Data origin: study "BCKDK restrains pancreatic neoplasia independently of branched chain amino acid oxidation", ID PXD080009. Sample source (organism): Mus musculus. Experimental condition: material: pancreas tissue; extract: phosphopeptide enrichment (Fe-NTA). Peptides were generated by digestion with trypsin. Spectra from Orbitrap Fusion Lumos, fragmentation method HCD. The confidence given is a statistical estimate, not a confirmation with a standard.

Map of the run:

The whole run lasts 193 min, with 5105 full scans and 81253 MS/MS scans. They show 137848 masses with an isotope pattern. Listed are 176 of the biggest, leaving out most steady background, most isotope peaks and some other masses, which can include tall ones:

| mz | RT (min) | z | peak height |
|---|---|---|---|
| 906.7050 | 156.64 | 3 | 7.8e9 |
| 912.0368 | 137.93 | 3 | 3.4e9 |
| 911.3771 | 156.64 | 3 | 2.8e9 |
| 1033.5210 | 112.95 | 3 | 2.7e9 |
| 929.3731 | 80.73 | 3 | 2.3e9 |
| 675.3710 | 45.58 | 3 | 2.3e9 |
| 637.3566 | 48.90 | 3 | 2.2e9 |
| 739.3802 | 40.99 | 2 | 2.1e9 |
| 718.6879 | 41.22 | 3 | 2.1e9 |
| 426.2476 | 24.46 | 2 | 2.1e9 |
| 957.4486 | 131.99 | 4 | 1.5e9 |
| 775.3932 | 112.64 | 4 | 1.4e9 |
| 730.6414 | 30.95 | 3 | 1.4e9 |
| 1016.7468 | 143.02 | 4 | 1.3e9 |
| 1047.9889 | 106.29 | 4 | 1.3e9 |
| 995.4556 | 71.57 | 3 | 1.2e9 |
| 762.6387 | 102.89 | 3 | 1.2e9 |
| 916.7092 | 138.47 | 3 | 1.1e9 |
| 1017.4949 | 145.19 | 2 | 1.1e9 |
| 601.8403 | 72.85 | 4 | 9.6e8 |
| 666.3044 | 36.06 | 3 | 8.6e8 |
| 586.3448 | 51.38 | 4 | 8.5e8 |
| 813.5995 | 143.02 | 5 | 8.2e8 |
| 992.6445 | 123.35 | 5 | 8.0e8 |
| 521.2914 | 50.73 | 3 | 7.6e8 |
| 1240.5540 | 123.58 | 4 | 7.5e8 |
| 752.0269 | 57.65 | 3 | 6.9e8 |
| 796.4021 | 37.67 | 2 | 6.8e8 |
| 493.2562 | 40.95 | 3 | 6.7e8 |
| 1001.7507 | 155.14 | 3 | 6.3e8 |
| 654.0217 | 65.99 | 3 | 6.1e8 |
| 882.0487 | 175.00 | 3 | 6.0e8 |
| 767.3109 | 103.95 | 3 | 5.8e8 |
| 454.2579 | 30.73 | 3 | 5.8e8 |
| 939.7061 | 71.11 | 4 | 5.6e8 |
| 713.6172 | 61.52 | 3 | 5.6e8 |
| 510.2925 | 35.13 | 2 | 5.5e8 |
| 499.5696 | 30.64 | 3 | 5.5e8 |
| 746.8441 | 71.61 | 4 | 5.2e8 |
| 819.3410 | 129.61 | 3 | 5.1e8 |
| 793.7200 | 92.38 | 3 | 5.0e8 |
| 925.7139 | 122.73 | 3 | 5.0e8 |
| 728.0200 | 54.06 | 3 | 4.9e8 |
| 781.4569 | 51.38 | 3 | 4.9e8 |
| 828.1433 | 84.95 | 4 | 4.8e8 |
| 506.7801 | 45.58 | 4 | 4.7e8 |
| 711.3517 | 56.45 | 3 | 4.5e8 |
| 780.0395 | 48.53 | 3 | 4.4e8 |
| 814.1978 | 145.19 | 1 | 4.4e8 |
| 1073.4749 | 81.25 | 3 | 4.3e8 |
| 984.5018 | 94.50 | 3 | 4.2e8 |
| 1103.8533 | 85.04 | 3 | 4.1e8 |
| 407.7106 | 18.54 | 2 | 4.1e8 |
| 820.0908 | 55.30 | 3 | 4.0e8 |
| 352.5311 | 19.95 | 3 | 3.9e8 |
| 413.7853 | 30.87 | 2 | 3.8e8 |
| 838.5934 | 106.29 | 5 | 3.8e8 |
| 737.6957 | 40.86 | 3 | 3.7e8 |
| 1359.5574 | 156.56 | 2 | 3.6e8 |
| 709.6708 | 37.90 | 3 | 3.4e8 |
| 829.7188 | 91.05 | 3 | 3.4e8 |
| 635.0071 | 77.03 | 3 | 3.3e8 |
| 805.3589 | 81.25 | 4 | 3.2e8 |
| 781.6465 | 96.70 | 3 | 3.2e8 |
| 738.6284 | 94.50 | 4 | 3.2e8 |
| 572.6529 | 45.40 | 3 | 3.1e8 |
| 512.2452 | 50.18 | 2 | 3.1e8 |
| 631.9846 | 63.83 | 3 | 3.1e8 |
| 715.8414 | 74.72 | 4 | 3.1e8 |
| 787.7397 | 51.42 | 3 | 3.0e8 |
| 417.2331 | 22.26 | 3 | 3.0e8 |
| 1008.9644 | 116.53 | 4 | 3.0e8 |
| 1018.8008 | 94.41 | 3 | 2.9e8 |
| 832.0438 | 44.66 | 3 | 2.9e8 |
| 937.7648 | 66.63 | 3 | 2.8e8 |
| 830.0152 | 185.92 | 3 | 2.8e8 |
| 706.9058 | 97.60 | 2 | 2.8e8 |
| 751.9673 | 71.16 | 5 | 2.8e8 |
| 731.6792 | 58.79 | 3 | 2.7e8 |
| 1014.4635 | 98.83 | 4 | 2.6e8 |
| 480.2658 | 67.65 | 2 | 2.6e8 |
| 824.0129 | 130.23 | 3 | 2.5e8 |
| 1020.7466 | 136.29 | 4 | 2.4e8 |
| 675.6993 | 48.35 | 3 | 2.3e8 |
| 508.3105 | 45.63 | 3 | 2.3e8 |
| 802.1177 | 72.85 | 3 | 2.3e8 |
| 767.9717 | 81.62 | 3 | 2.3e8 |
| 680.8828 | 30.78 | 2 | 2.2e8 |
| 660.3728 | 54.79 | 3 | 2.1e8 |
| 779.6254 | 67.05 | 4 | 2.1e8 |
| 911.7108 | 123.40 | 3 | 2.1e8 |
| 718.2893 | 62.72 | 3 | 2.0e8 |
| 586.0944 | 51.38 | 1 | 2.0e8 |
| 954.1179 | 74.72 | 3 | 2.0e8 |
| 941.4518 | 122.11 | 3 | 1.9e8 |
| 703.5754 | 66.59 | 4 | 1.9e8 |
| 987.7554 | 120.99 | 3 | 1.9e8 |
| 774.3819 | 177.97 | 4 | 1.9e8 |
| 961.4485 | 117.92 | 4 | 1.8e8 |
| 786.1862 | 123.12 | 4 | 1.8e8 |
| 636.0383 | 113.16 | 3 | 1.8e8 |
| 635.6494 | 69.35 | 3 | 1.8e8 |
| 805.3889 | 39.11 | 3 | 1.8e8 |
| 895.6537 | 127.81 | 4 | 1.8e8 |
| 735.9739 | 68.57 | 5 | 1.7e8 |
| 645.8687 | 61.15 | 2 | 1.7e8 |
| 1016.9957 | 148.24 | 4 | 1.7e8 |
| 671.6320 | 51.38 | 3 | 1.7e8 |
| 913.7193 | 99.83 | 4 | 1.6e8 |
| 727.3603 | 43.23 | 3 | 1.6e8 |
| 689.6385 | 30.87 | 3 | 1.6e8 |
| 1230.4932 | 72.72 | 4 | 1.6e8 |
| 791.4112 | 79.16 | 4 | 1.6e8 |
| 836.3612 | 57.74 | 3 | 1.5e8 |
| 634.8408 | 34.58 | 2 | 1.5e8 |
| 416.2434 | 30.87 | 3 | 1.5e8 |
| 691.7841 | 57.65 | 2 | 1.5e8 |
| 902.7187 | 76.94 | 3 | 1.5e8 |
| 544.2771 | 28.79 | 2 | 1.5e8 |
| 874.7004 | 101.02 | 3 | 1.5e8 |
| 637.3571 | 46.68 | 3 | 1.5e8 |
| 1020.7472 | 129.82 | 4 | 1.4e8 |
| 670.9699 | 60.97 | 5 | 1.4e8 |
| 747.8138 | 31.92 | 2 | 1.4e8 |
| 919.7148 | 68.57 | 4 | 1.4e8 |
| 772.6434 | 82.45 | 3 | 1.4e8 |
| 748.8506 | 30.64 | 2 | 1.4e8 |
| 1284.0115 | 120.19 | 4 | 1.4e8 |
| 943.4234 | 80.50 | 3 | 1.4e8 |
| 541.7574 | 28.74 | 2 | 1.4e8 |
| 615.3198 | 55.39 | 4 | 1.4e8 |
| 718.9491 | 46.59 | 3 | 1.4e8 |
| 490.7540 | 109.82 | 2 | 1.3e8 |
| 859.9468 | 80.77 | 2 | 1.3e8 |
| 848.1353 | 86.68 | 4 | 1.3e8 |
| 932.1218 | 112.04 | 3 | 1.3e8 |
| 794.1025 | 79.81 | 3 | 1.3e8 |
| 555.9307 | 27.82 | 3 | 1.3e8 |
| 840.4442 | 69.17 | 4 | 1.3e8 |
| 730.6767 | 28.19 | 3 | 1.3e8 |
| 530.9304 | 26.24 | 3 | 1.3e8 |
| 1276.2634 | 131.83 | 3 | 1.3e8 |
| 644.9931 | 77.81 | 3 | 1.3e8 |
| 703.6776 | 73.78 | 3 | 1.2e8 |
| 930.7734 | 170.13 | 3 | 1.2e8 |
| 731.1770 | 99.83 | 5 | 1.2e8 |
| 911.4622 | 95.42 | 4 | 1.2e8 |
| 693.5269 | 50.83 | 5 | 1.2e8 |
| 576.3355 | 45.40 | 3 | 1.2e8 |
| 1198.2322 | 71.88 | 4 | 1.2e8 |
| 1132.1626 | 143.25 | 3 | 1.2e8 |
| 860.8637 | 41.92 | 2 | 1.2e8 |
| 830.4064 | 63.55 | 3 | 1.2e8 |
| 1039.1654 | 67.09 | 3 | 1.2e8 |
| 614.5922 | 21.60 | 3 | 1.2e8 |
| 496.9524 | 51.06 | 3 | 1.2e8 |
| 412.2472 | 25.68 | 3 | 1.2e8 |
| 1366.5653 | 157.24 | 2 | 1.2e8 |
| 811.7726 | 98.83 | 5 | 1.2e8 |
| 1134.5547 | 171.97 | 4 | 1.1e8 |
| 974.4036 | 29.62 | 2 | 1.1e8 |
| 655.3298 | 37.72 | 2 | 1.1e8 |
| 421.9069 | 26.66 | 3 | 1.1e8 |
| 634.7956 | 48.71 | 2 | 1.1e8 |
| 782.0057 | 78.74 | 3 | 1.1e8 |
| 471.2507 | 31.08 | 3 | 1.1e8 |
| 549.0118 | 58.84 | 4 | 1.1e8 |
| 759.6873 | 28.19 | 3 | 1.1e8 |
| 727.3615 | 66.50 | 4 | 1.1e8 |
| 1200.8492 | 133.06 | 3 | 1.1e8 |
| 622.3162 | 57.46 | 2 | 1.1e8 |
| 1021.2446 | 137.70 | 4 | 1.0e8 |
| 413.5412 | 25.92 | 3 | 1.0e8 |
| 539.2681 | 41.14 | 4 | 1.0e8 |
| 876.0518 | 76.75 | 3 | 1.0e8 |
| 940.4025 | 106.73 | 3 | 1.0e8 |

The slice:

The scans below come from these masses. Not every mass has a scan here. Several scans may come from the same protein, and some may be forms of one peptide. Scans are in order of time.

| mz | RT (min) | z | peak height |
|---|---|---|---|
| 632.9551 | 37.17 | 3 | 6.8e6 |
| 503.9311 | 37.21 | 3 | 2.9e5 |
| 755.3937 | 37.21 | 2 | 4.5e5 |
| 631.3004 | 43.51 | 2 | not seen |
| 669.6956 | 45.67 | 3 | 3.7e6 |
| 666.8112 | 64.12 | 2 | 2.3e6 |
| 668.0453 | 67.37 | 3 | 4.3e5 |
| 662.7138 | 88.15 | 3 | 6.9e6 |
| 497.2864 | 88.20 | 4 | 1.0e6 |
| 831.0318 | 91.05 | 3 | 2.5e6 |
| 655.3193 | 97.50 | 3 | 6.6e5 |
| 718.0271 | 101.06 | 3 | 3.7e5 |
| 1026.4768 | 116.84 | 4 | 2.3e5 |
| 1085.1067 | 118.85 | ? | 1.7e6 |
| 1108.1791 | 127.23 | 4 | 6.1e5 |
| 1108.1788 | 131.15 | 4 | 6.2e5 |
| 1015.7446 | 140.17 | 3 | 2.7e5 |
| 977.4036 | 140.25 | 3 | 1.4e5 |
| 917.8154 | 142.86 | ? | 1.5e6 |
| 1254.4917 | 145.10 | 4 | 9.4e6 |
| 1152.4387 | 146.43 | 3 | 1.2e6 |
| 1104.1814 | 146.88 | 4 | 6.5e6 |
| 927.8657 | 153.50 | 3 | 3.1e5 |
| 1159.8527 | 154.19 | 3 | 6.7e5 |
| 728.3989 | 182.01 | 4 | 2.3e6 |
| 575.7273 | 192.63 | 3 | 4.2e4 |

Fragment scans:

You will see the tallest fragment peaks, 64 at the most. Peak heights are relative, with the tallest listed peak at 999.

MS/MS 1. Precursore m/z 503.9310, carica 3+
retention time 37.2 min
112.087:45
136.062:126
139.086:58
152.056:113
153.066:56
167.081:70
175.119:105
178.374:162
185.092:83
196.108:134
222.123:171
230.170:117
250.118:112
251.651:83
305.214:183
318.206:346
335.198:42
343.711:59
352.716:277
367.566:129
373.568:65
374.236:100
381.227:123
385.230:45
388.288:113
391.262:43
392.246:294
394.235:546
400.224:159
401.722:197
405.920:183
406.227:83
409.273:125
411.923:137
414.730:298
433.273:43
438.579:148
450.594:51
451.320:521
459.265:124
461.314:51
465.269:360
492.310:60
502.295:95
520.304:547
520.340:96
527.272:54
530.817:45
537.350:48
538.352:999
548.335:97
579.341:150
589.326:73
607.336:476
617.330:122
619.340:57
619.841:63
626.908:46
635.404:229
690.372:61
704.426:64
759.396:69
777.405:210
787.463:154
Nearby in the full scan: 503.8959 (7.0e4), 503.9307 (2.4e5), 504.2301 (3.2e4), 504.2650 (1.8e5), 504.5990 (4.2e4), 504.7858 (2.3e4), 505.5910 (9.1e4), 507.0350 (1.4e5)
Fragment matches: 451.320 is y1+ +K[TMTpro] | 538.352 is y2+ +S | 635.404 is y3+ +P | 318.206 is y3++ | 392.246 is b1+ +[TMTpro]-S | 520.304 is b2+ +Q | 607.336 is b3+ +S | 520.340 is y2-H2O+ | 704.426 is y4-H3PO4+ | 352.716 is y4-H3PO4++ | 502.295 is b2-H2O+ | 589.326 is b3-H2O+ | 690.372 is b4-H2O+ | 777.405 is b5-H3PO4+ | 492.310 is a2+ | 579.341 is a3+ | 167.081 is int. PS-H2O | 185.092 is int. PS | 305.214 is intact tag
Leading candidate: [TMTpro]-SQSTS[Phospho]PSK[TMTpro]
P(correct): 0.98
Protein: Splicing factor, suppressor of white-apricot homolog (Sfswap, Q3USH5)

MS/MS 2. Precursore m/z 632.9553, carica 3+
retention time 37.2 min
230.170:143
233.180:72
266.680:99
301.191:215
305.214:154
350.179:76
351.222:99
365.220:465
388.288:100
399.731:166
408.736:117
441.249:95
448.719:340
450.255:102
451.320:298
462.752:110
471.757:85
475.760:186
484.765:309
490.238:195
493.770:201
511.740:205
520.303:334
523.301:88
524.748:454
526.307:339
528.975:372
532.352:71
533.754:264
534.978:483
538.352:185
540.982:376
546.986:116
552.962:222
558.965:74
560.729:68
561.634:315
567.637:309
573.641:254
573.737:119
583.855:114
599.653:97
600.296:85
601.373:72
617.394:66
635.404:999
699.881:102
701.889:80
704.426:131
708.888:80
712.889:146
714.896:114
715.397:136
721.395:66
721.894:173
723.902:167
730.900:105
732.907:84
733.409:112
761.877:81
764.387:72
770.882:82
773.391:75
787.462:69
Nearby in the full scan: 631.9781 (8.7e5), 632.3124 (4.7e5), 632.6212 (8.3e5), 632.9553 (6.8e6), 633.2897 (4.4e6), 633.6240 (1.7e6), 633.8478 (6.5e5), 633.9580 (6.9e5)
Relative to scan 1, the neutral mass is about 387.07 Da heavier. Recurring here: scan 1's y1+, y2+ and y3+.
Fragment matches: 451.320 is y1+ +K[TMTpro] | 538.352 is y2+ +S | 635.404 is y3+ +P | 532.352 is b2+ +[TMTpro]-AR | 266.680 is b2++ | 350.179 is b3++ +S[Phospho] | 617.394 is y3-H2O+ | 704.426 is y4-H3PO4+ | 601.373 is b3-H3PO4+ | 301.191 is b3-H3PO4++ | 365.220 is b4-H3PO4++ | 448.719 is b5-H3PO4++ | 600.296 is precursor-H3PO4+++ | 305.214 is intact tag
Leading candidate: [TMTpro]-ARS[Phospho]QS[Phospho]TS[Phospho]PSK[TMTpro]
P(correct): 0.70
Also possible: [TMTpro]-ARS[Phospho]QST[Phospho]S[Phospho]PSK[TMTpro] (0.25)
Protein: Splicing factor, suppressor of white-apricot homolog (Sfswap, Q3USH5)

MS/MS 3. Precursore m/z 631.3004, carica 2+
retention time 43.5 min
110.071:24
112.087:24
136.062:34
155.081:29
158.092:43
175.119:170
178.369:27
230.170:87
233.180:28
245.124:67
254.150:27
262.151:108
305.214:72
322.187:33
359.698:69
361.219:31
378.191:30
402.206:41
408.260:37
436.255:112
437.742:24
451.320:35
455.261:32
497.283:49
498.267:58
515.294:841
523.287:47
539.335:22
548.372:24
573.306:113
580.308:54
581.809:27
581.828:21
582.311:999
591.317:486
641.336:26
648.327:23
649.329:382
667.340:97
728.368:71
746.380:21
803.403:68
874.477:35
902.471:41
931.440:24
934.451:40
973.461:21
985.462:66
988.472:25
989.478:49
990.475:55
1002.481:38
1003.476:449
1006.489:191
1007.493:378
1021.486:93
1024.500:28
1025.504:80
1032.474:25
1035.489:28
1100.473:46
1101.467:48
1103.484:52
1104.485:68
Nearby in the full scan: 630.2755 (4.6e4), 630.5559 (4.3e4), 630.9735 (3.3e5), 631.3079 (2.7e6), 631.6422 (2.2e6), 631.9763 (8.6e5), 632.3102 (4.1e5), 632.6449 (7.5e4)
Fragment matches: 175.119 is y1+ +R | 262.151 is y2+ +S | 361.219 is y3+ +V | 515.294 is y5+ +PG | 436.255 is b1+ +[TMTpro]-M | 523.287 is b2+ +S | 580.308 is b3+ +G | 158.092 is y1-NH3+ | 245.124 is y2-NH3+ | 497.283 is y5-H2O+ | 498.267 is y5-NH3+ | 641.336 is y7-H3PO4+ | 728.368 is y8-H3PO4+ | 649.329 is b4-H3PO4+ | 746.380 is b5-H3PO4+ | 803.403 is b6-H3PO4+ | 902.471 is b7-H3PO4+ | 408.260 is a1+ | 582.311 is precursor-H3PO4++ | 155.081 is int. PG | 254.150 is int. PGV | 112.087 is imm. R-NH3 | 305.214 is intact tag
Leading candidate: [TMTpro]-MSGS[Phospho]PGVSR
P(correct): 0.99
Protein: Splicing factor, suppressor of white-apricot homolog (Sfswap, Q3USH5)

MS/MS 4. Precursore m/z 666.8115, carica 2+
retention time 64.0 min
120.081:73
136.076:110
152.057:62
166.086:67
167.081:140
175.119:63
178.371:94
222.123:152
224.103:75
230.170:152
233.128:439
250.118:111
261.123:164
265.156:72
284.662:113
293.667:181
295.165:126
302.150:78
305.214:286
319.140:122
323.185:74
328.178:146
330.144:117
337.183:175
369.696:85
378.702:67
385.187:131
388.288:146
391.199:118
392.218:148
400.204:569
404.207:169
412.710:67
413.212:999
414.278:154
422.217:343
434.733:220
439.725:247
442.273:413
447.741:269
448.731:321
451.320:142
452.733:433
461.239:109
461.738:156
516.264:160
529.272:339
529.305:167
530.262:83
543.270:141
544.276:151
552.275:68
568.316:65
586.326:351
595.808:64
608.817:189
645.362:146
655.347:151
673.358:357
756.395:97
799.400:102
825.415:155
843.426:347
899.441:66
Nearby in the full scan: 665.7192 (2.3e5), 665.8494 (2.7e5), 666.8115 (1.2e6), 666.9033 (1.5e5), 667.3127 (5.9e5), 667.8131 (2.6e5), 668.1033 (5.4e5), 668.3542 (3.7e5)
Fragment matches: no assignments
Leading candidate: no peptide assigned

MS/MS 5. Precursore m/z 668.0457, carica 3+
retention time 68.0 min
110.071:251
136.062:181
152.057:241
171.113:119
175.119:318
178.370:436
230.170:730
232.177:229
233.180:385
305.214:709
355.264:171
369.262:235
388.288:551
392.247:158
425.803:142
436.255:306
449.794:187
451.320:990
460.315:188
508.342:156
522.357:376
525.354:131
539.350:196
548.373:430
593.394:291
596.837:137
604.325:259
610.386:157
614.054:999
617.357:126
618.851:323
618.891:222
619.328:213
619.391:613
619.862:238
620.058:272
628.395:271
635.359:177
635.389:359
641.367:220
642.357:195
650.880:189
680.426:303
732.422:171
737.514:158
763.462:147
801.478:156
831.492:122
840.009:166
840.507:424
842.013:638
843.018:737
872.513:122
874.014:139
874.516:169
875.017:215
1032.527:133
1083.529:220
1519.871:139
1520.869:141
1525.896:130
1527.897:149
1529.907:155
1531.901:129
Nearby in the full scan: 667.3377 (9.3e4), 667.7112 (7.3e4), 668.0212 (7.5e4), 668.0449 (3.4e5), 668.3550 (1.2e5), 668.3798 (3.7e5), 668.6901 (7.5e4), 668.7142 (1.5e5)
Fragment matches: 451.320 is y1+ +K[TMTpro] | 522.357 is y2+ +A | 593.394 is y3+ +A | 680.426 is y4+ +S | 737.514 is b1+ +[TMTpro]-K[TMTpro] | 369.262 is b1++ | 425.803 is b2++ +L | 763.462 is y5-CH4SO+ | 460.315 is b3-H3PO4++ | 539.350 is b5-H3PO4++ | 635.389 is precursor-H3PO4+++ | 305.214 is intact tag
Leading candidate: [TMTpro]-K[TMTpro]LS[Phospho]SAM[Oxidation]SAAK[TMTpro]
P(correct): 0.95
Also possible: [TMTpro]-K[TMTpro]LSS[Phospho]AM[Oxidation]SAAK[TMTpro] (0.05)
Protein: Malate dehydrogenase, cytoplasmic (Mdh1, P14152)

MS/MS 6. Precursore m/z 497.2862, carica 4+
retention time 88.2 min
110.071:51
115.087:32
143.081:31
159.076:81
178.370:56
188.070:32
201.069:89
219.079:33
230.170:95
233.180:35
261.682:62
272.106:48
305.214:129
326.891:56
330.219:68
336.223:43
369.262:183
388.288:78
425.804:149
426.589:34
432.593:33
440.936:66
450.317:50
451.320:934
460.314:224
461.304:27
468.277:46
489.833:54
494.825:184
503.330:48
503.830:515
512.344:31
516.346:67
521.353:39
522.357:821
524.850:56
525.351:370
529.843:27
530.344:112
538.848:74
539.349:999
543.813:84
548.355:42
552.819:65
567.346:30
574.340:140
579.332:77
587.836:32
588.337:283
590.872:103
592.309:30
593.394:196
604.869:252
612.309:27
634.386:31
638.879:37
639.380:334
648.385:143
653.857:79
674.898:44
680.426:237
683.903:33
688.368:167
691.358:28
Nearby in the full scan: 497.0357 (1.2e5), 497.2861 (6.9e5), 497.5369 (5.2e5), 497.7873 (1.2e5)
Compared with scan 5, this peptide measures about 16.00 Da lighter. Recurring here: that scan's b1++, b2++, y1+, y2+, y3+ and y4+.
Fragment matches: 451.320 is y1+ +K[TMTpro] | 522.357 is y2+ +A | 261.682 is y2++ | 593.394 is y3+ +A | 680.426 is y4+ +S | 369.262 is b1++ +[TMTpro]-K[TMTpro] | 425.804 is b2++ +L | 552.819 is b4++ +S[Phospho]S | 588.337 is b5++ +A | 653.857 is b6++ +M | 460.314 is b3-H3PO4++ | 503.830 is b4-H3PO4++ | 543.813 is b4-H2O++ | 539.349 is b5-H3PO4++ | 579.332 is b5-H2O++ | 604.869 is b6-H3PO4++ | 648.385 is b7-H3PO4++ | 688.368 is b7-H2O++ | 683.903 is b8-H3PO4++ | 115.087 is int. AA-CO | 143.081 is int. AA | 159.076 is int. SA | 201.069 is int. MS-H2O | 219.079 is int. MS | 305.214 is intact tag
Leading candidate: [TMTpro]-K[TMTpro]LS[Phospho]SAMSAAK[TMTpro]
P(correct): 0.90
Also possible: [TMTpro]-K[TMTpro]LSS[Phospho]AMSAAK[TMTpro] (0.10)
Protein: Malate dehydrogenase, cytoplasmic (Mdh1, P14152)

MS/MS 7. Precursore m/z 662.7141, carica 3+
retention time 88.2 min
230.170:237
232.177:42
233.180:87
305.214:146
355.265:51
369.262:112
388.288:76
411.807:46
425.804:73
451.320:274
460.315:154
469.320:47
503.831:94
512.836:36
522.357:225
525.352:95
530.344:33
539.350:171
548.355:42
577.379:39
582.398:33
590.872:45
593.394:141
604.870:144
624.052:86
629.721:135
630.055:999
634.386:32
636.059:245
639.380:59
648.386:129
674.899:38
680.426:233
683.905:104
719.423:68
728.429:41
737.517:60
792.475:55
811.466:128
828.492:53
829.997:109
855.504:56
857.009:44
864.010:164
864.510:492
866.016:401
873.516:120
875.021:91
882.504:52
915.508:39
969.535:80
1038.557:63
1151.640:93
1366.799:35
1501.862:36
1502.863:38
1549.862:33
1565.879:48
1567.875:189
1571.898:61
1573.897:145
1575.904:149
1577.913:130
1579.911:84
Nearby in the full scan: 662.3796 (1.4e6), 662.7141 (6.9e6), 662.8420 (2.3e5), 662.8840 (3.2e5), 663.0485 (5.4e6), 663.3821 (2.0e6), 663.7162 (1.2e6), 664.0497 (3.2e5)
The same neutral mass as scan 6, in a different charge state and at about the same time. The peaks in common include that scan's b1++, b2++, y1+, y2+, y3+ and y4+.
Fragment matches: 451.320 is y1+ +K[TMTpro] | 522.357 is y2+ +A | 593.394 is y3+ +A | 680.426 is y4+ +S | 811.466 is y5+ +M | 882.504 is y6+ +A | 969.535 is y7+ +S | 737.517 is b1+ +[TMTpro]-K[TMTpro] | 369.262 is b1++ | 425.804 is b2++ +L | 1038.557 is y8-H3PO4+ | 1151.640 is y9-H3PO4+ | 460.315 is b3-H3PO4++ | 503.831 is b4-H3PO4++ | 539.350 is b5-H3PO4++ | 604.870 is b6-H3PO4++ | 648.386 is b7-H3PO4++ | 1366.799 is b8-H3PO4+ | 683.905 is b8-H3PO4++ | 719.423 is b9-H3PO4++ | 630.055 is precursor-H3PO4+++ | 305.214 is intact tag
Leading candidate: [TMTpro]-K[TMTpro]LS[Phospho]SAMSAAK[TMTpro]
P(correct): 0.90
Also possible: [TMTpro]-K[TMTpro]LSS[Phospho]AMSAAK[TMTpro] (0.10)
Protein: Malate dehydrogenase, cytoplasmic (Mdh1, P14152)

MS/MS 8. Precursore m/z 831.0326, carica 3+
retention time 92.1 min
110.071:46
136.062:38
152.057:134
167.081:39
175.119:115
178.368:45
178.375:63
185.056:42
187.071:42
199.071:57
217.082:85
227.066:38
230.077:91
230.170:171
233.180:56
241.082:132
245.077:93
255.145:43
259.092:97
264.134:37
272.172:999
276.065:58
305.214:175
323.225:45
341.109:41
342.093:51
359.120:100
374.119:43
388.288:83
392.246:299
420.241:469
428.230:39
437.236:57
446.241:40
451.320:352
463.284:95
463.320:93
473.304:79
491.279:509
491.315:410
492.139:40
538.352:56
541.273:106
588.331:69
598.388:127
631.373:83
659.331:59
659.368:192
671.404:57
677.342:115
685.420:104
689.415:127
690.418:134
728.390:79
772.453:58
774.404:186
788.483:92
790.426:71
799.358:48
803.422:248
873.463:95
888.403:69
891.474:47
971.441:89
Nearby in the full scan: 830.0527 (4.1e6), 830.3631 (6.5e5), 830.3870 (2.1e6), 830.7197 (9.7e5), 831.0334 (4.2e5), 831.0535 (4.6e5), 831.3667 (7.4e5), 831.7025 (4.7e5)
Fragment matches: 175.119 is y1+ +R | 272.172 is y2+ +P | 541.273 is y5+ +PGD | 799.358 is y7+ +EE | 392.246 is b1+ +[TMTpro]-S | 888.403 is b5+ | 255.145 is y2-NH3+ | 677.342 is b4-H3PO4+ | 790.426 is b5-H3PO4+ | 891.474 is b6-H3PO4+ | 971.441 is b6-H2O+ | 492.139 is int. SEC[Carbamidomethyl]D | 305.214 is intact tag
Leading candidate: [TMTpro]-SSS[Phospho]EITLSEC[Carbamidomethyl]DVEEPGDPR
P(correct): 0.55
Also possible: [TMTpro]-SS[Phospho]SEITLSEC[Carbamidomethyl]DVEEPGDPR (0.30)
Protein: Signal-induced proliferation-associated 1-like protein 3 (Sipa1l3, G3X9J0)

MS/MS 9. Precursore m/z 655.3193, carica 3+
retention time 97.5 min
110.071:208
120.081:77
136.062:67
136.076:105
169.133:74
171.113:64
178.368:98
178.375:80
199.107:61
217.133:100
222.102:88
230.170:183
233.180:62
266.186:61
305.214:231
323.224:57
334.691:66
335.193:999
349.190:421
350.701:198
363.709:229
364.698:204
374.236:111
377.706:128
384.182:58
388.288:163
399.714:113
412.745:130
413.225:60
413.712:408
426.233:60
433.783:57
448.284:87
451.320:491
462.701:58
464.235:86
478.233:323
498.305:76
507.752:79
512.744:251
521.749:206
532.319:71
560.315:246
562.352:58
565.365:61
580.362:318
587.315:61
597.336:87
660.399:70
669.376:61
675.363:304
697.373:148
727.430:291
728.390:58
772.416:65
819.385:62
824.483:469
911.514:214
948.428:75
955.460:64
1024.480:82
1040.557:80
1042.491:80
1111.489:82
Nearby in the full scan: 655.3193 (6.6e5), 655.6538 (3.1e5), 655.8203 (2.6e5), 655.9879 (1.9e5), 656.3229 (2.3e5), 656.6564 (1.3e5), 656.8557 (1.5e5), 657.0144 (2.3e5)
Fragment matches: 451.320 is y1+ +K[TMTpro] | 580.362 is y2+ +E | 727.430 is y3+ +F | 824.483 is y4+ +P | 412.745 is y4++ | 911.514 is y5+ +S | 1040.557 is y6+ +E | 462.701 is b4++ | 562.352 is y2-H2O+ | 560.315 is b2-H3PO4+ | 697.373 is b3-H3PO4+ | 349.190 is b3-H3PO4++ | 413.712 is b4-H3PO4++ | 955.460 is b5-H3PO4+ | 478.233 is b5-H3PO4++ | 1042.491 is b6-H3PO4+ | 521.749 is b6-H3PO4++ | 110.071 is imm. H | 120.081 is imm. F | 305.214 is intact tag
Leading candidate: [TMTpro]-S[Phospho]WHEESPFEK[TMTpro]
P(correct): 0.99
Protein: Dual specificity phosphatase 16 (Dusp16, Q6PCP3)

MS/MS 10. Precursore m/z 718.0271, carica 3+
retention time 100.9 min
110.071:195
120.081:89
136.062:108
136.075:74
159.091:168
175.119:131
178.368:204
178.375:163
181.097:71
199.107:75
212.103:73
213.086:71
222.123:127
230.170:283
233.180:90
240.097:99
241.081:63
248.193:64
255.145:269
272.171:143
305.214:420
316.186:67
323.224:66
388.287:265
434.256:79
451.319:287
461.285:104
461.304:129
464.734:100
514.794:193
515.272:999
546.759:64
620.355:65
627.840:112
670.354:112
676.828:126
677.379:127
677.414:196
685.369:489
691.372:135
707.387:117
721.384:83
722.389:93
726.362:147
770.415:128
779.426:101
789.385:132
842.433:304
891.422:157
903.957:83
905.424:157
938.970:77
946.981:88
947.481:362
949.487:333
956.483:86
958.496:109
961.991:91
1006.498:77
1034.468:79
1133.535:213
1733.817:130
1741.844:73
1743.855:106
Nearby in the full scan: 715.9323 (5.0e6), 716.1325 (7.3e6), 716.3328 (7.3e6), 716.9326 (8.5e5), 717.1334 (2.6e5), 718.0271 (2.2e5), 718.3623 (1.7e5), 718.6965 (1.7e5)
Fragment matches: 175.119 is y1+ +R | 272.171 is y2+ +P | 515.272 is y4+ +GW | 905.424 is y7+ +FQD | 1034.468 is y8+ +E | 1133.535 is y9+ +V | 255.145 is y2-NH3+ | 461.285 is b3-H3PO4++ | 770.415 is b8-H3PO4++ | 685.369 is precursor-H3PO4+++ | 120.081 is imm. F | 159.091 is imm. W | 305.214 is intact tag
Leading candidate: [TMTpro]-S[Phospho]K[TMTpro]DVEFQDGWPR
P(correct): 0.99
Protein: Signal-induced proliferation-associated 1-like protein 3 (Sipa1l3, G3X9J0)

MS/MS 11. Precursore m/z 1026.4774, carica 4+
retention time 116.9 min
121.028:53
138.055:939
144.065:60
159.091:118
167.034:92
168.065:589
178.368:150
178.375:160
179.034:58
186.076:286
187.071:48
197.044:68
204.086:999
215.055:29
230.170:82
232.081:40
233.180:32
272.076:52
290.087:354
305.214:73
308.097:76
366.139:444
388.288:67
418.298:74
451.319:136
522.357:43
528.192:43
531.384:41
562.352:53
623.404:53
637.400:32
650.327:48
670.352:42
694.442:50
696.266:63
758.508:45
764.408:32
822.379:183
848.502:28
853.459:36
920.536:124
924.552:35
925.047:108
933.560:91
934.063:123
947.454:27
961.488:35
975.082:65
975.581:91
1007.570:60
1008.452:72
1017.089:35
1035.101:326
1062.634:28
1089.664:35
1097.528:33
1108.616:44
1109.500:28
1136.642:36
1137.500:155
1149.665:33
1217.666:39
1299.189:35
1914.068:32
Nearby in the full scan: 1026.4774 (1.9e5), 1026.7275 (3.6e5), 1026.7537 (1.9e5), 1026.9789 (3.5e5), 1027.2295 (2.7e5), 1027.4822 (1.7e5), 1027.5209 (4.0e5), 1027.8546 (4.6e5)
Fragment matches: 451.319 is y1+ +K[TMTpro] | 522.357 is y2+ +A | 623.404 is y3+ +T | 694.442 is y4+ +A | 920.536 is y6+ +PE | 1007.570 is y7+ +S | 1108.616 is y8+ +T | 418.298 is b1+ +[TMTpro]-L | 531.384 is b2+ +L | 758.508 is b4+ +NL | 138.055 is ox HexNAc fragment | 144.065 is ox HexNAc fragment | 168.065 is ox HexNAc-2H2O | 186.076 is ox HexNAc-H2O | 204.086 is ox HexNAc | 290.087 is ox NeuGc-H2O | 308.097 is ox NeuGc | 366.139 is ox HexHexNAc | 528.192 is ox Hex2HexNAc | 933.560 is Y0++ | 1035.101 is Y1++ | 1136.642 is Y2++ | 1217.666 is Y3++ | 305.214 is intact tag | 934.063 is Y0++ iso1
Leading candidate: [TMTpro]-LLN[Glycan:HexNAc4Hex5NeuGc2]LTSPEATAK[TMTpro]
P(correct): 0.90
Protein: Ectonucleoside triphosphate diphosphohydrolase 2 (Entpd2, O55026)

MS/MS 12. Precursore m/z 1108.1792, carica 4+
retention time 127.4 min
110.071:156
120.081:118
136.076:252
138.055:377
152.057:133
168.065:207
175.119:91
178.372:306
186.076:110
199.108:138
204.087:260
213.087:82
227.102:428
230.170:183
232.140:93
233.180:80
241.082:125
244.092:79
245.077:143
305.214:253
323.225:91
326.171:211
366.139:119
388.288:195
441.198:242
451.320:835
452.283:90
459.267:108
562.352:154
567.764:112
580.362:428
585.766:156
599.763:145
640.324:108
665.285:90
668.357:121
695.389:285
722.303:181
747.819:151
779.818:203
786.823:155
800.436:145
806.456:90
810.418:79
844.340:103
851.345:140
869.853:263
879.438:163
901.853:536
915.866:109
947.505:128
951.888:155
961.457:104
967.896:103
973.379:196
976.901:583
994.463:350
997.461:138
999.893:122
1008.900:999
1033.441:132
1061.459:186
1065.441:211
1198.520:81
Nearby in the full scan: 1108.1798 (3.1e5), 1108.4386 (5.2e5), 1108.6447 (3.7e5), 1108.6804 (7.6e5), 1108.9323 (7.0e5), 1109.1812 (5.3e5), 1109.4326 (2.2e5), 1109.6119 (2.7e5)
Fragment matches: 451.320 is y1+ +K[TMTpro] | 580.362 is y2+ +E | 695.389 is y3+ +D | 810.418 is y4+ +D | 452.283 is b1+ +[TMTpro]-F | 668.357 is b3+ +SE | 1061.459 is b6+ +M[Oxidation]MD | 1198.520 is b7+ +H | 599.763 is b7++ | 665.285 is b8++ +M | 722.303 is b10++ +GG | 779.818 is b11++ +D | 844.340 is b12++ +E | 901.853 is b13++ +D | 1008.900 is b15++ +VD | 1065.441 is b16++ +L | 562.352 is y2-H2O+ | 879.438 is y5-H3PO4+ | 994.463 is y6-H3PO4+ | 997.461 is b6-CH4SO+ | 999.893 is b15-H2O++ | 199.108 is int. PE-CO | 227.102 is int. PE | 244.092 is int. QD | 245.077 is int. DE | 326.171 is int. DLP | 441.198 is int. PEVD | 110.071 is imm. H | 120.081 is imm. F | 305.214 is intact tag
Leading candidate: [TMTpro]-FSEM[Oxidation]MDHMGGDEDVDLPEVDGADDDS[Phospho]QDS[Phospho]DDEK[TMTpro]
P(correct): 0.50
Also possible: [TMTpro]-FSEMM[Oxidation]DHMGGDEDVDLPEVDGADDDS[Phospho]QDS[Phospho]DDEK[TMTpro] (0.50)
Protein: Prostaglandin E synthase 3 (Ptges3, Q9R0Q7)

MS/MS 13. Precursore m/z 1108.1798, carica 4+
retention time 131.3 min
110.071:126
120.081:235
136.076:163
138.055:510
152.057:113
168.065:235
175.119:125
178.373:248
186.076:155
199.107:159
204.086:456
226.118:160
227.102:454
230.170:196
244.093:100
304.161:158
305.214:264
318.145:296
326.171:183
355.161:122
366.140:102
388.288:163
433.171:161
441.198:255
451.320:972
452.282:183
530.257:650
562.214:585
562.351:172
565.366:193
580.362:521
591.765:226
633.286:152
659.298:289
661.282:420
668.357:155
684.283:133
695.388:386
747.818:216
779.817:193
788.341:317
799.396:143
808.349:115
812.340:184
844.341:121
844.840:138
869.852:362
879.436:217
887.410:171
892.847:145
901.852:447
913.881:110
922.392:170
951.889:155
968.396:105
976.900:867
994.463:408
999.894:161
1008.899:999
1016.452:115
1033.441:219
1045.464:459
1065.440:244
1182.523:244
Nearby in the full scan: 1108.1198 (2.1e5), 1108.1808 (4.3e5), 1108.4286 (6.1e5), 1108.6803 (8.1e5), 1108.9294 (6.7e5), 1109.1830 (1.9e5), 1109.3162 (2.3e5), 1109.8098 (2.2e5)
Fragment matches: 451.320 is y1+ +K[TMTpro] | 580.362 is y2+ +E | 695.388 is y3+ +D | 452.282 is b1+ +[TMTpro]-F | 668.357 is b3+ +SE | 799.396 is b4+ +M | 1045.464 is b6+ +MD | 1182.523 is b7+ +H | 591.765 is b7++ | 779.817 is b11++ | 844.341 is b12++ +E | 901.852 is b13++ +D | 1008.899 is b15++ +VD | 1065.440 is b16++ +L | 562.351 is y2-H2O+ | 879.436 is y5-H3PO4+ | 994.463 is y6-H3PO4+ | 892.847 is b13-H2O++ | 999.894 is b15-H2O++ | 244.093 is int. DGA | 326.171 is int. DLP | 441.198 is int. PEVD | 110.071 is imm. H | 120.081 is imm. F | 305.214 is intact tag | 844.840 is b12++ iso1
Leading candidate: [TMTpro]-FSEMMDHM[Oxidation]GGDEDVDLPEVDGADDDS[Phospho]QDS[Phospho]DDEK[TMTpro]
P(correct): 0.90
Protein: Prostaglandin E synthase 3 (Ptges3, Q9R0Q7)

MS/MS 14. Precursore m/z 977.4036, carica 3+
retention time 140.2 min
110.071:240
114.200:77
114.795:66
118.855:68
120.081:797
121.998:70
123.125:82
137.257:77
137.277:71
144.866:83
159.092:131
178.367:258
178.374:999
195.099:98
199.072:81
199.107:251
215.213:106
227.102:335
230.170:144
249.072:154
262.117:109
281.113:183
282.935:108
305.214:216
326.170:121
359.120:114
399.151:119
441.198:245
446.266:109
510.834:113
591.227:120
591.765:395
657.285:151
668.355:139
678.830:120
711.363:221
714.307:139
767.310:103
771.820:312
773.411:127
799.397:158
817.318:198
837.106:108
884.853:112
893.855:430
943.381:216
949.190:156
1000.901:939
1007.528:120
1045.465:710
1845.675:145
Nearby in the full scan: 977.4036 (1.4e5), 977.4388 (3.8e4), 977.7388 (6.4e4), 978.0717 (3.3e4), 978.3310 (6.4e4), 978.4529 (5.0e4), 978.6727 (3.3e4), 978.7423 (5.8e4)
Compared with scan 13, the neutral mass is about 1499.50 Da lighter. The peaks in common include scan 13's b3+, b4+, b6+ and b7++.
Fragment matches: 249.072 is y2+ +DD | 591.227 is y6+ | 817.318 is y8+ +PE | 668.355 is b3+ +[TMTpro]-FSE | 799.397 is b4+ +M | 1045.465 is b6+ +MD | 591.765 is b7++ +H | 657.285 is b8++ +M | 714.307 is b10++ +GG | 771.820 is b11++ +D | 893.855 is b13++ +ED | 943.381 is b14++ +V | 1000.901 is b15++ +D | 359.120 is y4-H2O+ | 884.853 is b13-H2O++ | 199.107 is int. PE-CO | 227.102 is int. PE | 326.170 is int. DLP | 441.198 is int. PEVD | 110.071 is imm. H | 120.081 is imm. F | 305.214 is intact tag
Leading candidate: [TMTpro]-FSEMMDHMGGDEDVDLPEVDGADD
P(correct): 0.99
Protein: Prostaglandin E synthase 3 (Ptges3, Q9R0Q7)

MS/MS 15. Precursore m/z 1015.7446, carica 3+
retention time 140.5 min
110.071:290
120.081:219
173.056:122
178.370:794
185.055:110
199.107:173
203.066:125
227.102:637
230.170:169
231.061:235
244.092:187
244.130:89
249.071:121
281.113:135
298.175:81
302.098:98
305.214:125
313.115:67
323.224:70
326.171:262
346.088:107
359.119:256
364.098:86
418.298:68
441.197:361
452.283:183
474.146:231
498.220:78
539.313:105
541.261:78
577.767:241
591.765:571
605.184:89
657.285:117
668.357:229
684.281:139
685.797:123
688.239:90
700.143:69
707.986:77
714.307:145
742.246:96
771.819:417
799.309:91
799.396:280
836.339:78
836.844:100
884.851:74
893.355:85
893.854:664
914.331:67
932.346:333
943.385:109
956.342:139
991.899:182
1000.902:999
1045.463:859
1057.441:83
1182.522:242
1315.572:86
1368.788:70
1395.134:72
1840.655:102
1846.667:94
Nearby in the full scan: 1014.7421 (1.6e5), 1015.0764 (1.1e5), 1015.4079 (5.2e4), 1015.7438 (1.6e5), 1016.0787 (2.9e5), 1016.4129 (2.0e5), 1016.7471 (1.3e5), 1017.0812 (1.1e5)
Relative to scan 14, the neutral mass is about 115.02 Da heavier. Recurring here: that scan's b7++, b8++, b10++, b11++, b13++, b14++, b15++ and y2+. Shifted by that mass: that scan's y8+ to 932.346 (y9+ here).
Fragment matches: 249.071 is y2+ +DD | 364.098 is y3+ +D | 932.346 is y9+ | 452.283 is b1+ +[TMTpro]-F | 539.313 is b2+ +S | 668.357 is b3+ +E | 799.396 is b4+ +M | 1045.463 is b6+ +MD | 1182.522 is b7+ +H | 591.765 is b7++ | 657.285 is b8++ +M | 685.797 is b9++ +G | 714.307 is b10++ +G | 771.819 is b11++ +D | 836.339 is b12++ +E | 893.854 is b13++ +D | 943.385 is b14++ +V | 1000.902 is b15++ +D | 1057.441 is b16++ +L | 231.061 is y2-H2O+ | 346.088 is y3-H2O+ | 474.146 is y5-H2O+ | 688.239 is y7-H2O+ | 914.331 is y9-H2O+ | 884.851 is b13-H2O++ | 991.899 is b15-H2O++ | 173.056 is int. GD | 199.107 is int. PE-CO | 227.102 is int. PE | 244.092 is int. DGA | 302.098 is int. GDE | 326.171 is int. DLP | 359.119 is int. GGDE | 441.197 is int. PEVD | 498.220 is int. PEVDG | 110.071 is imm. H | 120.081 is imm. F | 305.214 is intact tag | 836.844 is b12++ iso1
Leading candidate: [TMTpro]-FSEMMDHMGGDEDVDLPEVDGADDD
P(correct): 0.99
Protein: Prostaglandin E synthase 3 (Ptges3, Q9R0Q7)

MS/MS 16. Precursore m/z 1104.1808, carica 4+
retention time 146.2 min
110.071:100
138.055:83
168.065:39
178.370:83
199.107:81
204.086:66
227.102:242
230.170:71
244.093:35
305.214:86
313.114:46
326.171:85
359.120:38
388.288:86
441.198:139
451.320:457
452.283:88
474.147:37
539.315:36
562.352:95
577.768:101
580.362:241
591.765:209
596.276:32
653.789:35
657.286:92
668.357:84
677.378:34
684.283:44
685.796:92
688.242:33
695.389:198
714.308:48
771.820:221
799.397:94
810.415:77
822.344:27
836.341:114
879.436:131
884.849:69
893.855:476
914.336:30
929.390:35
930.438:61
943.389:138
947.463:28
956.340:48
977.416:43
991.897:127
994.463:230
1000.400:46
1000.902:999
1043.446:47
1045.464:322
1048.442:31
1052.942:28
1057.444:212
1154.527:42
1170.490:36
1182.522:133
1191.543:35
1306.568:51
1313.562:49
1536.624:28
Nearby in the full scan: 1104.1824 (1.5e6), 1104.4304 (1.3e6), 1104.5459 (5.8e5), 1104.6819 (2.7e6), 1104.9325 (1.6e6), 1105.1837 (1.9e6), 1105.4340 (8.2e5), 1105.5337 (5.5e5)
Compared with scan 13, this peptide measures about 16.00 Da lighter. Shared peaks include scan 13's b3+, b4+, b6+, b7+, b7++, y1+, y2+ and y3+. Shifted by that mass, divided by the ion's charge: scan 13's b11++ to 771.820, b12++ to 836.341, b13++ to 893.855, b15++ to 1000.902, b16++ to 1057.444.
Fragment matches: 451.320 is y1+ +K[TMTpro] | 580.362 is y2+ +E | 695.389 is y3+ +D | 810.415 is y4+ +D | 977.416 is y5+ +S[Phospho] | 452.283 is b1+ +[TMTpro]-F | 539.315 is b2+ +S | 668.357 is b3+ +E | 799.397 is b4+ +M | 930.438 is b5+ +M | 1045.464 is b6+ +D | 1182.522 is b7+ +H | 591.765 is b7++ | 1313.562 is b8+ +M | 657.286 is b8++ | 685.796 is b9++ +G | 714.308 is b10++ +G | 771.820 is b11++ +D | 836.341 is b12++ +E | 893.855 is b13++ +D | 943.389 is b14++ +V | 1000.902 is b15++ +D | 1057.444 is b16++ +L | 1170.490 is b18++ +PE | 562.352 is y2-H2O+ | 677.378 is y3-H2O+ | 879.436 is y5-H3PO4+ | 994.463 is y6-H3PO4+ | 884.849 is b13-H2O++ | 991.897 is b15-H2O++ | 1048.442 is b16-H2O++ | 1154.527 is a7+ | 199.107 is int. PE-CO | 227.102 is int. PE | 244.093 is int. QD | 326.171 is int. DLP | 359.120 is int. GGDE | 441.198 is int. PEVD | 110.071 is imm. H | 305.214 is intact tag
Leading candidate: [TMTpro]-FSEMMDHMGGDEDVDLPEVDGADDDS[Phospho]QDS[Phospho]DDEK[TMTpro]
P(correct): 0.99
Protein: Prostaglandin E synthase 3 (Ptges3, Q9R0Q7)

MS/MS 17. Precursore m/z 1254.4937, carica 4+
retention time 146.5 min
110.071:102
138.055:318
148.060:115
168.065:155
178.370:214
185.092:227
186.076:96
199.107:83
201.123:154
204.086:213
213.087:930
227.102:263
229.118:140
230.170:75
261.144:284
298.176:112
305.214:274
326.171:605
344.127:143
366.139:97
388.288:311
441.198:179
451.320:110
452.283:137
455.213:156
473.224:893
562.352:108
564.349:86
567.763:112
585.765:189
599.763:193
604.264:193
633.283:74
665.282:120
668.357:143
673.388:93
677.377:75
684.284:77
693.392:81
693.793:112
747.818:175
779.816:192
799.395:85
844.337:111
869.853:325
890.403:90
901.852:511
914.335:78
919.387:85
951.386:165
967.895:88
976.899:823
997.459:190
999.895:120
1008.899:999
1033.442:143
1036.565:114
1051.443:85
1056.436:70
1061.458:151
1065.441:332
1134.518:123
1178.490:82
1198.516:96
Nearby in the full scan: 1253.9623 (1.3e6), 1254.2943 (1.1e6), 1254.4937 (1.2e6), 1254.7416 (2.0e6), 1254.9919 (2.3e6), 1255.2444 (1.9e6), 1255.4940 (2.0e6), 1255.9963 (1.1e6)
Compared with scan 13, this peptide measures about 585.26 Da heavier. Recurring here: scan 13's b1+, b3+, b4+, b11++, b12++, b13++, b15++ and b16++. Moved by the same mass: scan 13's y1+ to 1036.565 (y6+ here).
Fragment matches: 148.060 is y1+ +E | 261.144 is y2+ +L | 473.224 is y4+ +PD | 604.264 is y5+ +M | 1036.565 is y6+ +K[TMTpro] | 452.283 is b1+ +[TMTpro]-F | 668.357 is b3+ +SE | 799.395 is b4+ +M | 1061.458 is b6+ +M[Oxidation]D | 1198.516 is b7+ +H | 599.763 is b7++ | 665.282 is b8++ +M | 693.793 is b9++ +G | 779.816 is b11++ +GD | 844.337 is b12++ +E | 901.852 is b13++ +D | 951.386 is b14++ +V | 1008.899 is b15++ +D | 1065.441 is b16++ +L | 1178.490 is b18++ +PE | 455.213 is y4-H2O+ | 997.459 is b6-CH4SO+ | 1134.518 is b7-CH4SO+ | 999.895 is b15-H2O++ | 1056.436 is b16-H2O++ | 185.092 is int. PD-CO | 199.107 is int. PE-CO | 201.123 is int. DL-CO | 213.087 is int. PD | 227.102 is int. PE | 229.118 is int. DL | 326.171 is int. DLP | 344.127 is int. MPD | 441.198 is int. PEVD | 562.352 is int. EK[TMTpro] | 564.349 is int. K[TMTpro]M | 677.377 is int. DEK[TMTpro] | 693.392 is int. EK[TMTpro]M | 110.071 is imm. H | 305.214 is intact tag
Leading candidate: [TMTpro]-FSEMM[Oxidation]DHMGGDEDVDLPEVDGADDDS[Phospho]QDS[Phospho]DDEK[TMTpro]MPDLE
P(correct): 0.90
Also possible: [TMTpro]-FSEM[Oxidation]MDHMGGDEDVDLPEVDGADDDS[Phospho]QDS[Phospho]DDEK[TMTpro]MPDLE (0.05)
Protein: Prostaglandin E synthase 3 (Ptges3, Q9R0Q7)

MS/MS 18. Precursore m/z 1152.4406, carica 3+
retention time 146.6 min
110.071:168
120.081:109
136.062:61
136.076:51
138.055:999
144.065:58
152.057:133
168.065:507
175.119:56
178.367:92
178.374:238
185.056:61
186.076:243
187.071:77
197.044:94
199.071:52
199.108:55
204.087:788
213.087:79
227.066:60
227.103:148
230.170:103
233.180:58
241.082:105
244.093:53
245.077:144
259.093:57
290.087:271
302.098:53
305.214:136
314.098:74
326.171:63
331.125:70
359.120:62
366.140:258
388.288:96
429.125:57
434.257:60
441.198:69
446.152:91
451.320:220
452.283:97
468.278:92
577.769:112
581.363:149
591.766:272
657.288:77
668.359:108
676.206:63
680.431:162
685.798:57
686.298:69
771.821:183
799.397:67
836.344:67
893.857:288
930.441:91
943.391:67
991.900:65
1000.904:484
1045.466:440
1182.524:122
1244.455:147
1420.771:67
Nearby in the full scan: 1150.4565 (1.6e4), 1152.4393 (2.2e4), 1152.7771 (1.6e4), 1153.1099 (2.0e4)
Against scan 16, this peptide measures about 958.39 Da lighter. Shared peaks include scan 16's b7++, b8++, b9++, b11++, b12++, b13++, b14++ and b15++.
Fragment matches: 452.283 is b1+ +[TMTpro]-F | 668.359 is b3+ +SE | 799.397 is b4+ +M | 930.441 is b5+ +M | 1045.466 is b6+ +D | 1182.524 is b7+ +H | 591.766 is b7++ | 657.288 is b8++ +M | 685.798 is b9++ +G | 771.821 is b11++ +GD | 836.344 is b12++ +E | 893.857 is b13++ +D | 943.391 is b14++ +V | 1000.904 is b15++ +D | 244.093 is y2-H2O+ | 245.077 is y2-NH3+ | 331.125 is y3-H3PO4+ | 446.152 is y4-H3PO4+ | 676.206 is y6-H3PO4+ | 1244.455 is y12-H3PO4+ | 991.900 is b15-H2O++ | 302.098 is int. GDE | 326.171 is int. DLP | 359.120 is int. GGDE | 441.198 is int. PEVD | 110.071 is imm. H | 120.081 is imm. F | 305.214 is intact tag | 686.298 is b9++ iso1
Leading candidate: [TMTpro]-FSEMMDHMGGDEDVDLPEVDGADDDS[Phospho]QD
P(correct): 0.99
Protein: Prostaglandin E synthase 3 (Ptges3, Q9R0Q7)

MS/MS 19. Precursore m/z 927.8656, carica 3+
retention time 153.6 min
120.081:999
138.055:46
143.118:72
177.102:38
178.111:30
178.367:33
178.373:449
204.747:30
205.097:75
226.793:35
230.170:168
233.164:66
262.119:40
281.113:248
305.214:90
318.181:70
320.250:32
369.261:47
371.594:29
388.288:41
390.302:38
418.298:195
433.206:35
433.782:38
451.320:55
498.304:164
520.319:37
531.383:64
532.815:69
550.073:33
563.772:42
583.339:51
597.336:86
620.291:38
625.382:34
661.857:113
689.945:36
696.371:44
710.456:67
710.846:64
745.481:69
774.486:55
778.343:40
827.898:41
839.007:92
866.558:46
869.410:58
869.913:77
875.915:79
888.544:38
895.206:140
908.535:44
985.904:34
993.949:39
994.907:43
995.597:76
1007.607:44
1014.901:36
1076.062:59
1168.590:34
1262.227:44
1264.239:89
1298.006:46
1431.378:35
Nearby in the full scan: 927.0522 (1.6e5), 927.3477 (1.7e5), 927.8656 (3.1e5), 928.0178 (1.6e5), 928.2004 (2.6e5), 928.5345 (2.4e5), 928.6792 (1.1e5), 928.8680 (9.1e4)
Fragment matches: 451.320 is y1+ +K[TMTpro] | 625.382 is y3+ +SS | 418.298 is b1+ +[TMTpro]-I | 531.383 is b2+ +I | 745.481 is b4+ +VD | 710.456 is b7++ +ELK[TMTpro] | 774.486 is b8++ +Q | 839.007 is b9++ +E | 888.544 is b10++ +V | 908.535 is y6-H3PO4+ | 1007.607 is y7-H3PO4+ | 390.302 is a1+ | 895.206 is precursor-H3PO4+++ | 305.214 is intact tag
Leading candidate: [TMTpro]-IIVDELK[TMTpro]QEVIS[Phospho]TSSK[TMTpro]
P(correct): 0.60
Also possible: [TMTpro]-IIVDELK[TMTpro]QEVIST[Phospho]SSK[TMTpro] (0.35)
Protein: Small ribosomal subunit protein RACK1 (Rack1, P68040)

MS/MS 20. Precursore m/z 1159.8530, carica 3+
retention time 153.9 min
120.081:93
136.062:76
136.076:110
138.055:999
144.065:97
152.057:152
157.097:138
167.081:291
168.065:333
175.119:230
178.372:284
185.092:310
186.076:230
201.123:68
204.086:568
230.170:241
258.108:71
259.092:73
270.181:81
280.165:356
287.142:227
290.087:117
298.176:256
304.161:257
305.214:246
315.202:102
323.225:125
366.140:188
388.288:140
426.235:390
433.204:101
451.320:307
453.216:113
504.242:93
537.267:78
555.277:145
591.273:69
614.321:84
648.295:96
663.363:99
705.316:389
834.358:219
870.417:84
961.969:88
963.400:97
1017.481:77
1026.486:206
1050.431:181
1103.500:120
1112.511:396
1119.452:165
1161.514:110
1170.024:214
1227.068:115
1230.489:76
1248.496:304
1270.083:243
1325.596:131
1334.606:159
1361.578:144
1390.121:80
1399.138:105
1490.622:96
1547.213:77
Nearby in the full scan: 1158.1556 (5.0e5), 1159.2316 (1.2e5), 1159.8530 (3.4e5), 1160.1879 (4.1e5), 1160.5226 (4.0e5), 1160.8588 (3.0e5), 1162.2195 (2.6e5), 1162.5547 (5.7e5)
Fragment matches: 175.119 is y1+ +R | 304.161 is y2+ +E | 433.204 is y3+ +E | 504.242 is y4+ +A | 591.273 is y5+ +S | 648.295 is y6+ +G | 705.316 is y7+ +G | 834.358 is y8+ +E | 963.400 is y9+ +E | 1050.431 is y10+ +S | 287.142 is b2+ +[Acetyl]-ML | 1119.452 is y11-H3PO4+ | 1248.496 is y12-H3PO4+ | 1361.578 is y13-H3PO4+ | 1490.622 is y14-H3PO4+ | 961.969 is y15-H3PO4++ | 1026.486 is y16-H3PO4++ | 1112.511 is y18-H3PO4++ | 1170.024 is y19-H3PO4++ | 1270.083 is y21-H3PO4++ | 1334.606 is y22-H3PO4++ | 1547.213 is y26-H3PO4++ | 453.216 is b4-H2O+ | 280.165 is int. LPS-H2O | 298.176 is int. LPS | 426.235 is int. PSLQ | 555.277 is int. PSLQE | 305.214 is intact tag
Leading candidate: [Acetyl]-MLPSLQESLDGDEK[TMTpro]ELES[Phospho]SEEGGSAEER
P(correct): 0.98
Protein: Protein Njmu-R1 (Q9CYI0)

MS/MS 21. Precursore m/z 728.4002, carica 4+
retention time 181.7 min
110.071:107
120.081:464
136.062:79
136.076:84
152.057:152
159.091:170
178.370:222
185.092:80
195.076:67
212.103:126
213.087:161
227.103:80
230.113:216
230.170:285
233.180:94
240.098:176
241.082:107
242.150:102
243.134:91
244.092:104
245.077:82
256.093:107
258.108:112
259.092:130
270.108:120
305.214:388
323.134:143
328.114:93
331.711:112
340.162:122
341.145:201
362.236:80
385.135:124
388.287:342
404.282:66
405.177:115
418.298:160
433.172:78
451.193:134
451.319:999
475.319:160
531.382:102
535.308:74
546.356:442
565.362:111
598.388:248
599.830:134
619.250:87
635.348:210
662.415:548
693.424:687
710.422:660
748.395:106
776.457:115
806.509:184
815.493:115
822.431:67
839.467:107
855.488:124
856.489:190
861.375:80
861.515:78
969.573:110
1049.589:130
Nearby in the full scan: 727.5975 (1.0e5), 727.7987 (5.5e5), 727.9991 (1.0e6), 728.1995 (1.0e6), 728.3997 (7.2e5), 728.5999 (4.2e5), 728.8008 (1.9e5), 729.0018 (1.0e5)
Fragment matches: no assignments
Leading candidate: not identified

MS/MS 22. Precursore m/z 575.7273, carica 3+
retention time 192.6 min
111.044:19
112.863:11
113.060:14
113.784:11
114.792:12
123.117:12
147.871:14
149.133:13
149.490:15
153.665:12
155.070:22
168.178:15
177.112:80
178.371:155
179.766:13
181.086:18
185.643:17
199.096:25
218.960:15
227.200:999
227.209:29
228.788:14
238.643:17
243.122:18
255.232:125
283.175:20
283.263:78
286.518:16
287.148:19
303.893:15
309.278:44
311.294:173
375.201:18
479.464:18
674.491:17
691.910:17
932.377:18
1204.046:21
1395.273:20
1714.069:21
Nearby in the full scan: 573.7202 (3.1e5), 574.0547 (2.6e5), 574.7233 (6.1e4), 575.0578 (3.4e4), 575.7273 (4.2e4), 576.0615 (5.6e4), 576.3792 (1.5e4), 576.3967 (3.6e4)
Fragment matches: no assignments
Leading candidate: not identified

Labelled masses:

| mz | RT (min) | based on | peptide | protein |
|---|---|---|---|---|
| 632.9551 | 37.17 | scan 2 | [TMTpro]-ARS[Phospho]QS[Phospho]TS[Phospho]PSK[TMTpro] (site uncertain) | Sfswap |
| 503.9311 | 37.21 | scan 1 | [TMTpro]-SQSTS[Phospho]PSK[TMTpro] | Sfswap |
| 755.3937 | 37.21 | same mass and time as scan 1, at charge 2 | [TMTpro]-SQSTS[Phospho]PSK[TMTpro] | Sfswap |
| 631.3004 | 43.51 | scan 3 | [TMTpro]-MSGS[Phospho]PGVSR | Sfswap |
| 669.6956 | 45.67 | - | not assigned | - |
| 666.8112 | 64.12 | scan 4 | not assigned | - |
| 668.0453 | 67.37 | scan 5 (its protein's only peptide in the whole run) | [TMTpro]-K[TMTpro]LS[Phospho]SAM[Oxidation]SAAK[TMTpro] (site uncertain) | Mdh1 (rests on one peptide) |
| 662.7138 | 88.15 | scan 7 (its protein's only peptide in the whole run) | [TMTpro]-K[TMTpro]LS[Phospho]SAMSAAK[TMTpro] (site uncertain) | Mdh1 (rests on one peptide) |
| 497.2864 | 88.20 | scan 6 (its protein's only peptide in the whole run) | [TMTpro]-K[TMTpro]LS[Phospho]SAMSAAK[TMTpro] (site uncertain) | Mdh1 (rests on one peptide) |
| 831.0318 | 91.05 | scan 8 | [TMTpro]-SSS[Phospho]EITLSEC[Carbamidomethyl]DVEEPGDPR (site uncertain) | Sipa1l3 |
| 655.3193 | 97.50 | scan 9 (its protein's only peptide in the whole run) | [TMTpro]-S[Phospho]WHEESPFEK[TMTpro] | Dusp16 (rests on one peptide) |
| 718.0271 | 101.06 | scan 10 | [TMTpro]-S[Phospho]K[TMTpro]DVEFQDGWPR | Sipa1l3 |
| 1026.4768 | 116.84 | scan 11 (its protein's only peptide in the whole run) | [TMTpro]-LLN[Glycan:HexNAc4Hex5NeuGc2]LTSPEATAK[TMTpro] | Entpd2 (rests on one peptide) |
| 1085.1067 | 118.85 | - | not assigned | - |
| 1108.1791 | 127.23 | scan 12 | [TMTpro]-FSEM[Oxidation]MDHMGGDEDVDLPEVDGADDDS[Phospho]QDS[Phospho]DDEK[TMTpro] (site uncertain) | Ptges3 |
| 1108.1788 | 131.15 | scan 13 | [TMTpro]-FSEMMDHM[Oxidation]GGDEDVDLPEVDGADDDS[Phospho]QDS[Phospho]DDEK[TMTpro] | Ptges3 |
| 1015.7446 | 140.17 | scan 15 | [TMTpro]-FSEMMDHMGGDEDVDLPEVDGADDD | Ptges3 |
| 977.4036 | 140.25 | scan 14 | [TMTpro]-FSEMMDHMGGDEDVDLPEVDGADD | Ptges3 |
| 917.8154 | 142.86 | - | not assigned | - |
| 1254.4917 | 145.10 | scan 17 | [TMTpro]-FSEMM[Oxidation]DHMGGDEDVDLPEVDGADDDS[Phospho]QDS[Phospho]DDEK[TMTpro]MPDLE (site uncertain) | Ptges3 |
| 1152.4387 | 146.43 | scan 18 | [TMTpro]-FSEMMDHMGGDEDVDLPEVDGADDDS[Phospho]QD | Ptges3 |
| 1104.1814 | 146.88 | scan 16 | [TMTpro]-FSEMMDHMGGDEDVDLPEVDGADDDS[Phospho]QDS[Phospho]DDEK[TMTpro] | Ptges3 |
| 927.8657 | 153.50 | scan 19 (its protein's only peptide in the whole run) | [TMTpro]-IIVDELK[TMTpro]QEVIS[Phospho]TSSK[TMTpro] (site uncertain) | Rack1 (rests on one peptide) |
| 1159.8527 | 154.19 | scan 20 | [Acetyl]-MLPSLQESLDGDEK[TMTpro]ELES[Phospho]SEEGGSAEER | Protein Njmu-R1 (Q9CYI0) |
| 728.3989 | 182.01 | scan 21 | not assigned | - |
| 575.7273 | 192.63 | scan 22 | not assigned | - |

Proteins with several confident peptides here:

- Scans 1, 2 and 3: 3 peptides of Splicing factor, suppressor of white-apricot homolog (Sfswap, Q3USH5). These scans cover residues 828-836 and 861-870 of its 945 residues.
- Scans 8 and 10: 2 peptides of Signal-induced proliferation-associated 1-like protein 3 (Sipa1l3, G3X9J0). These scans cover residues 140-151 and 164-182 of its 1776 residues.
- Scans 12, 13, 14, 15, 16, 17 and 18: 5 peptides of Prostaglandin E synthase 3 (Ptges3, Q9R0Q7). These scans cover residues 123-160 of its 160 residues.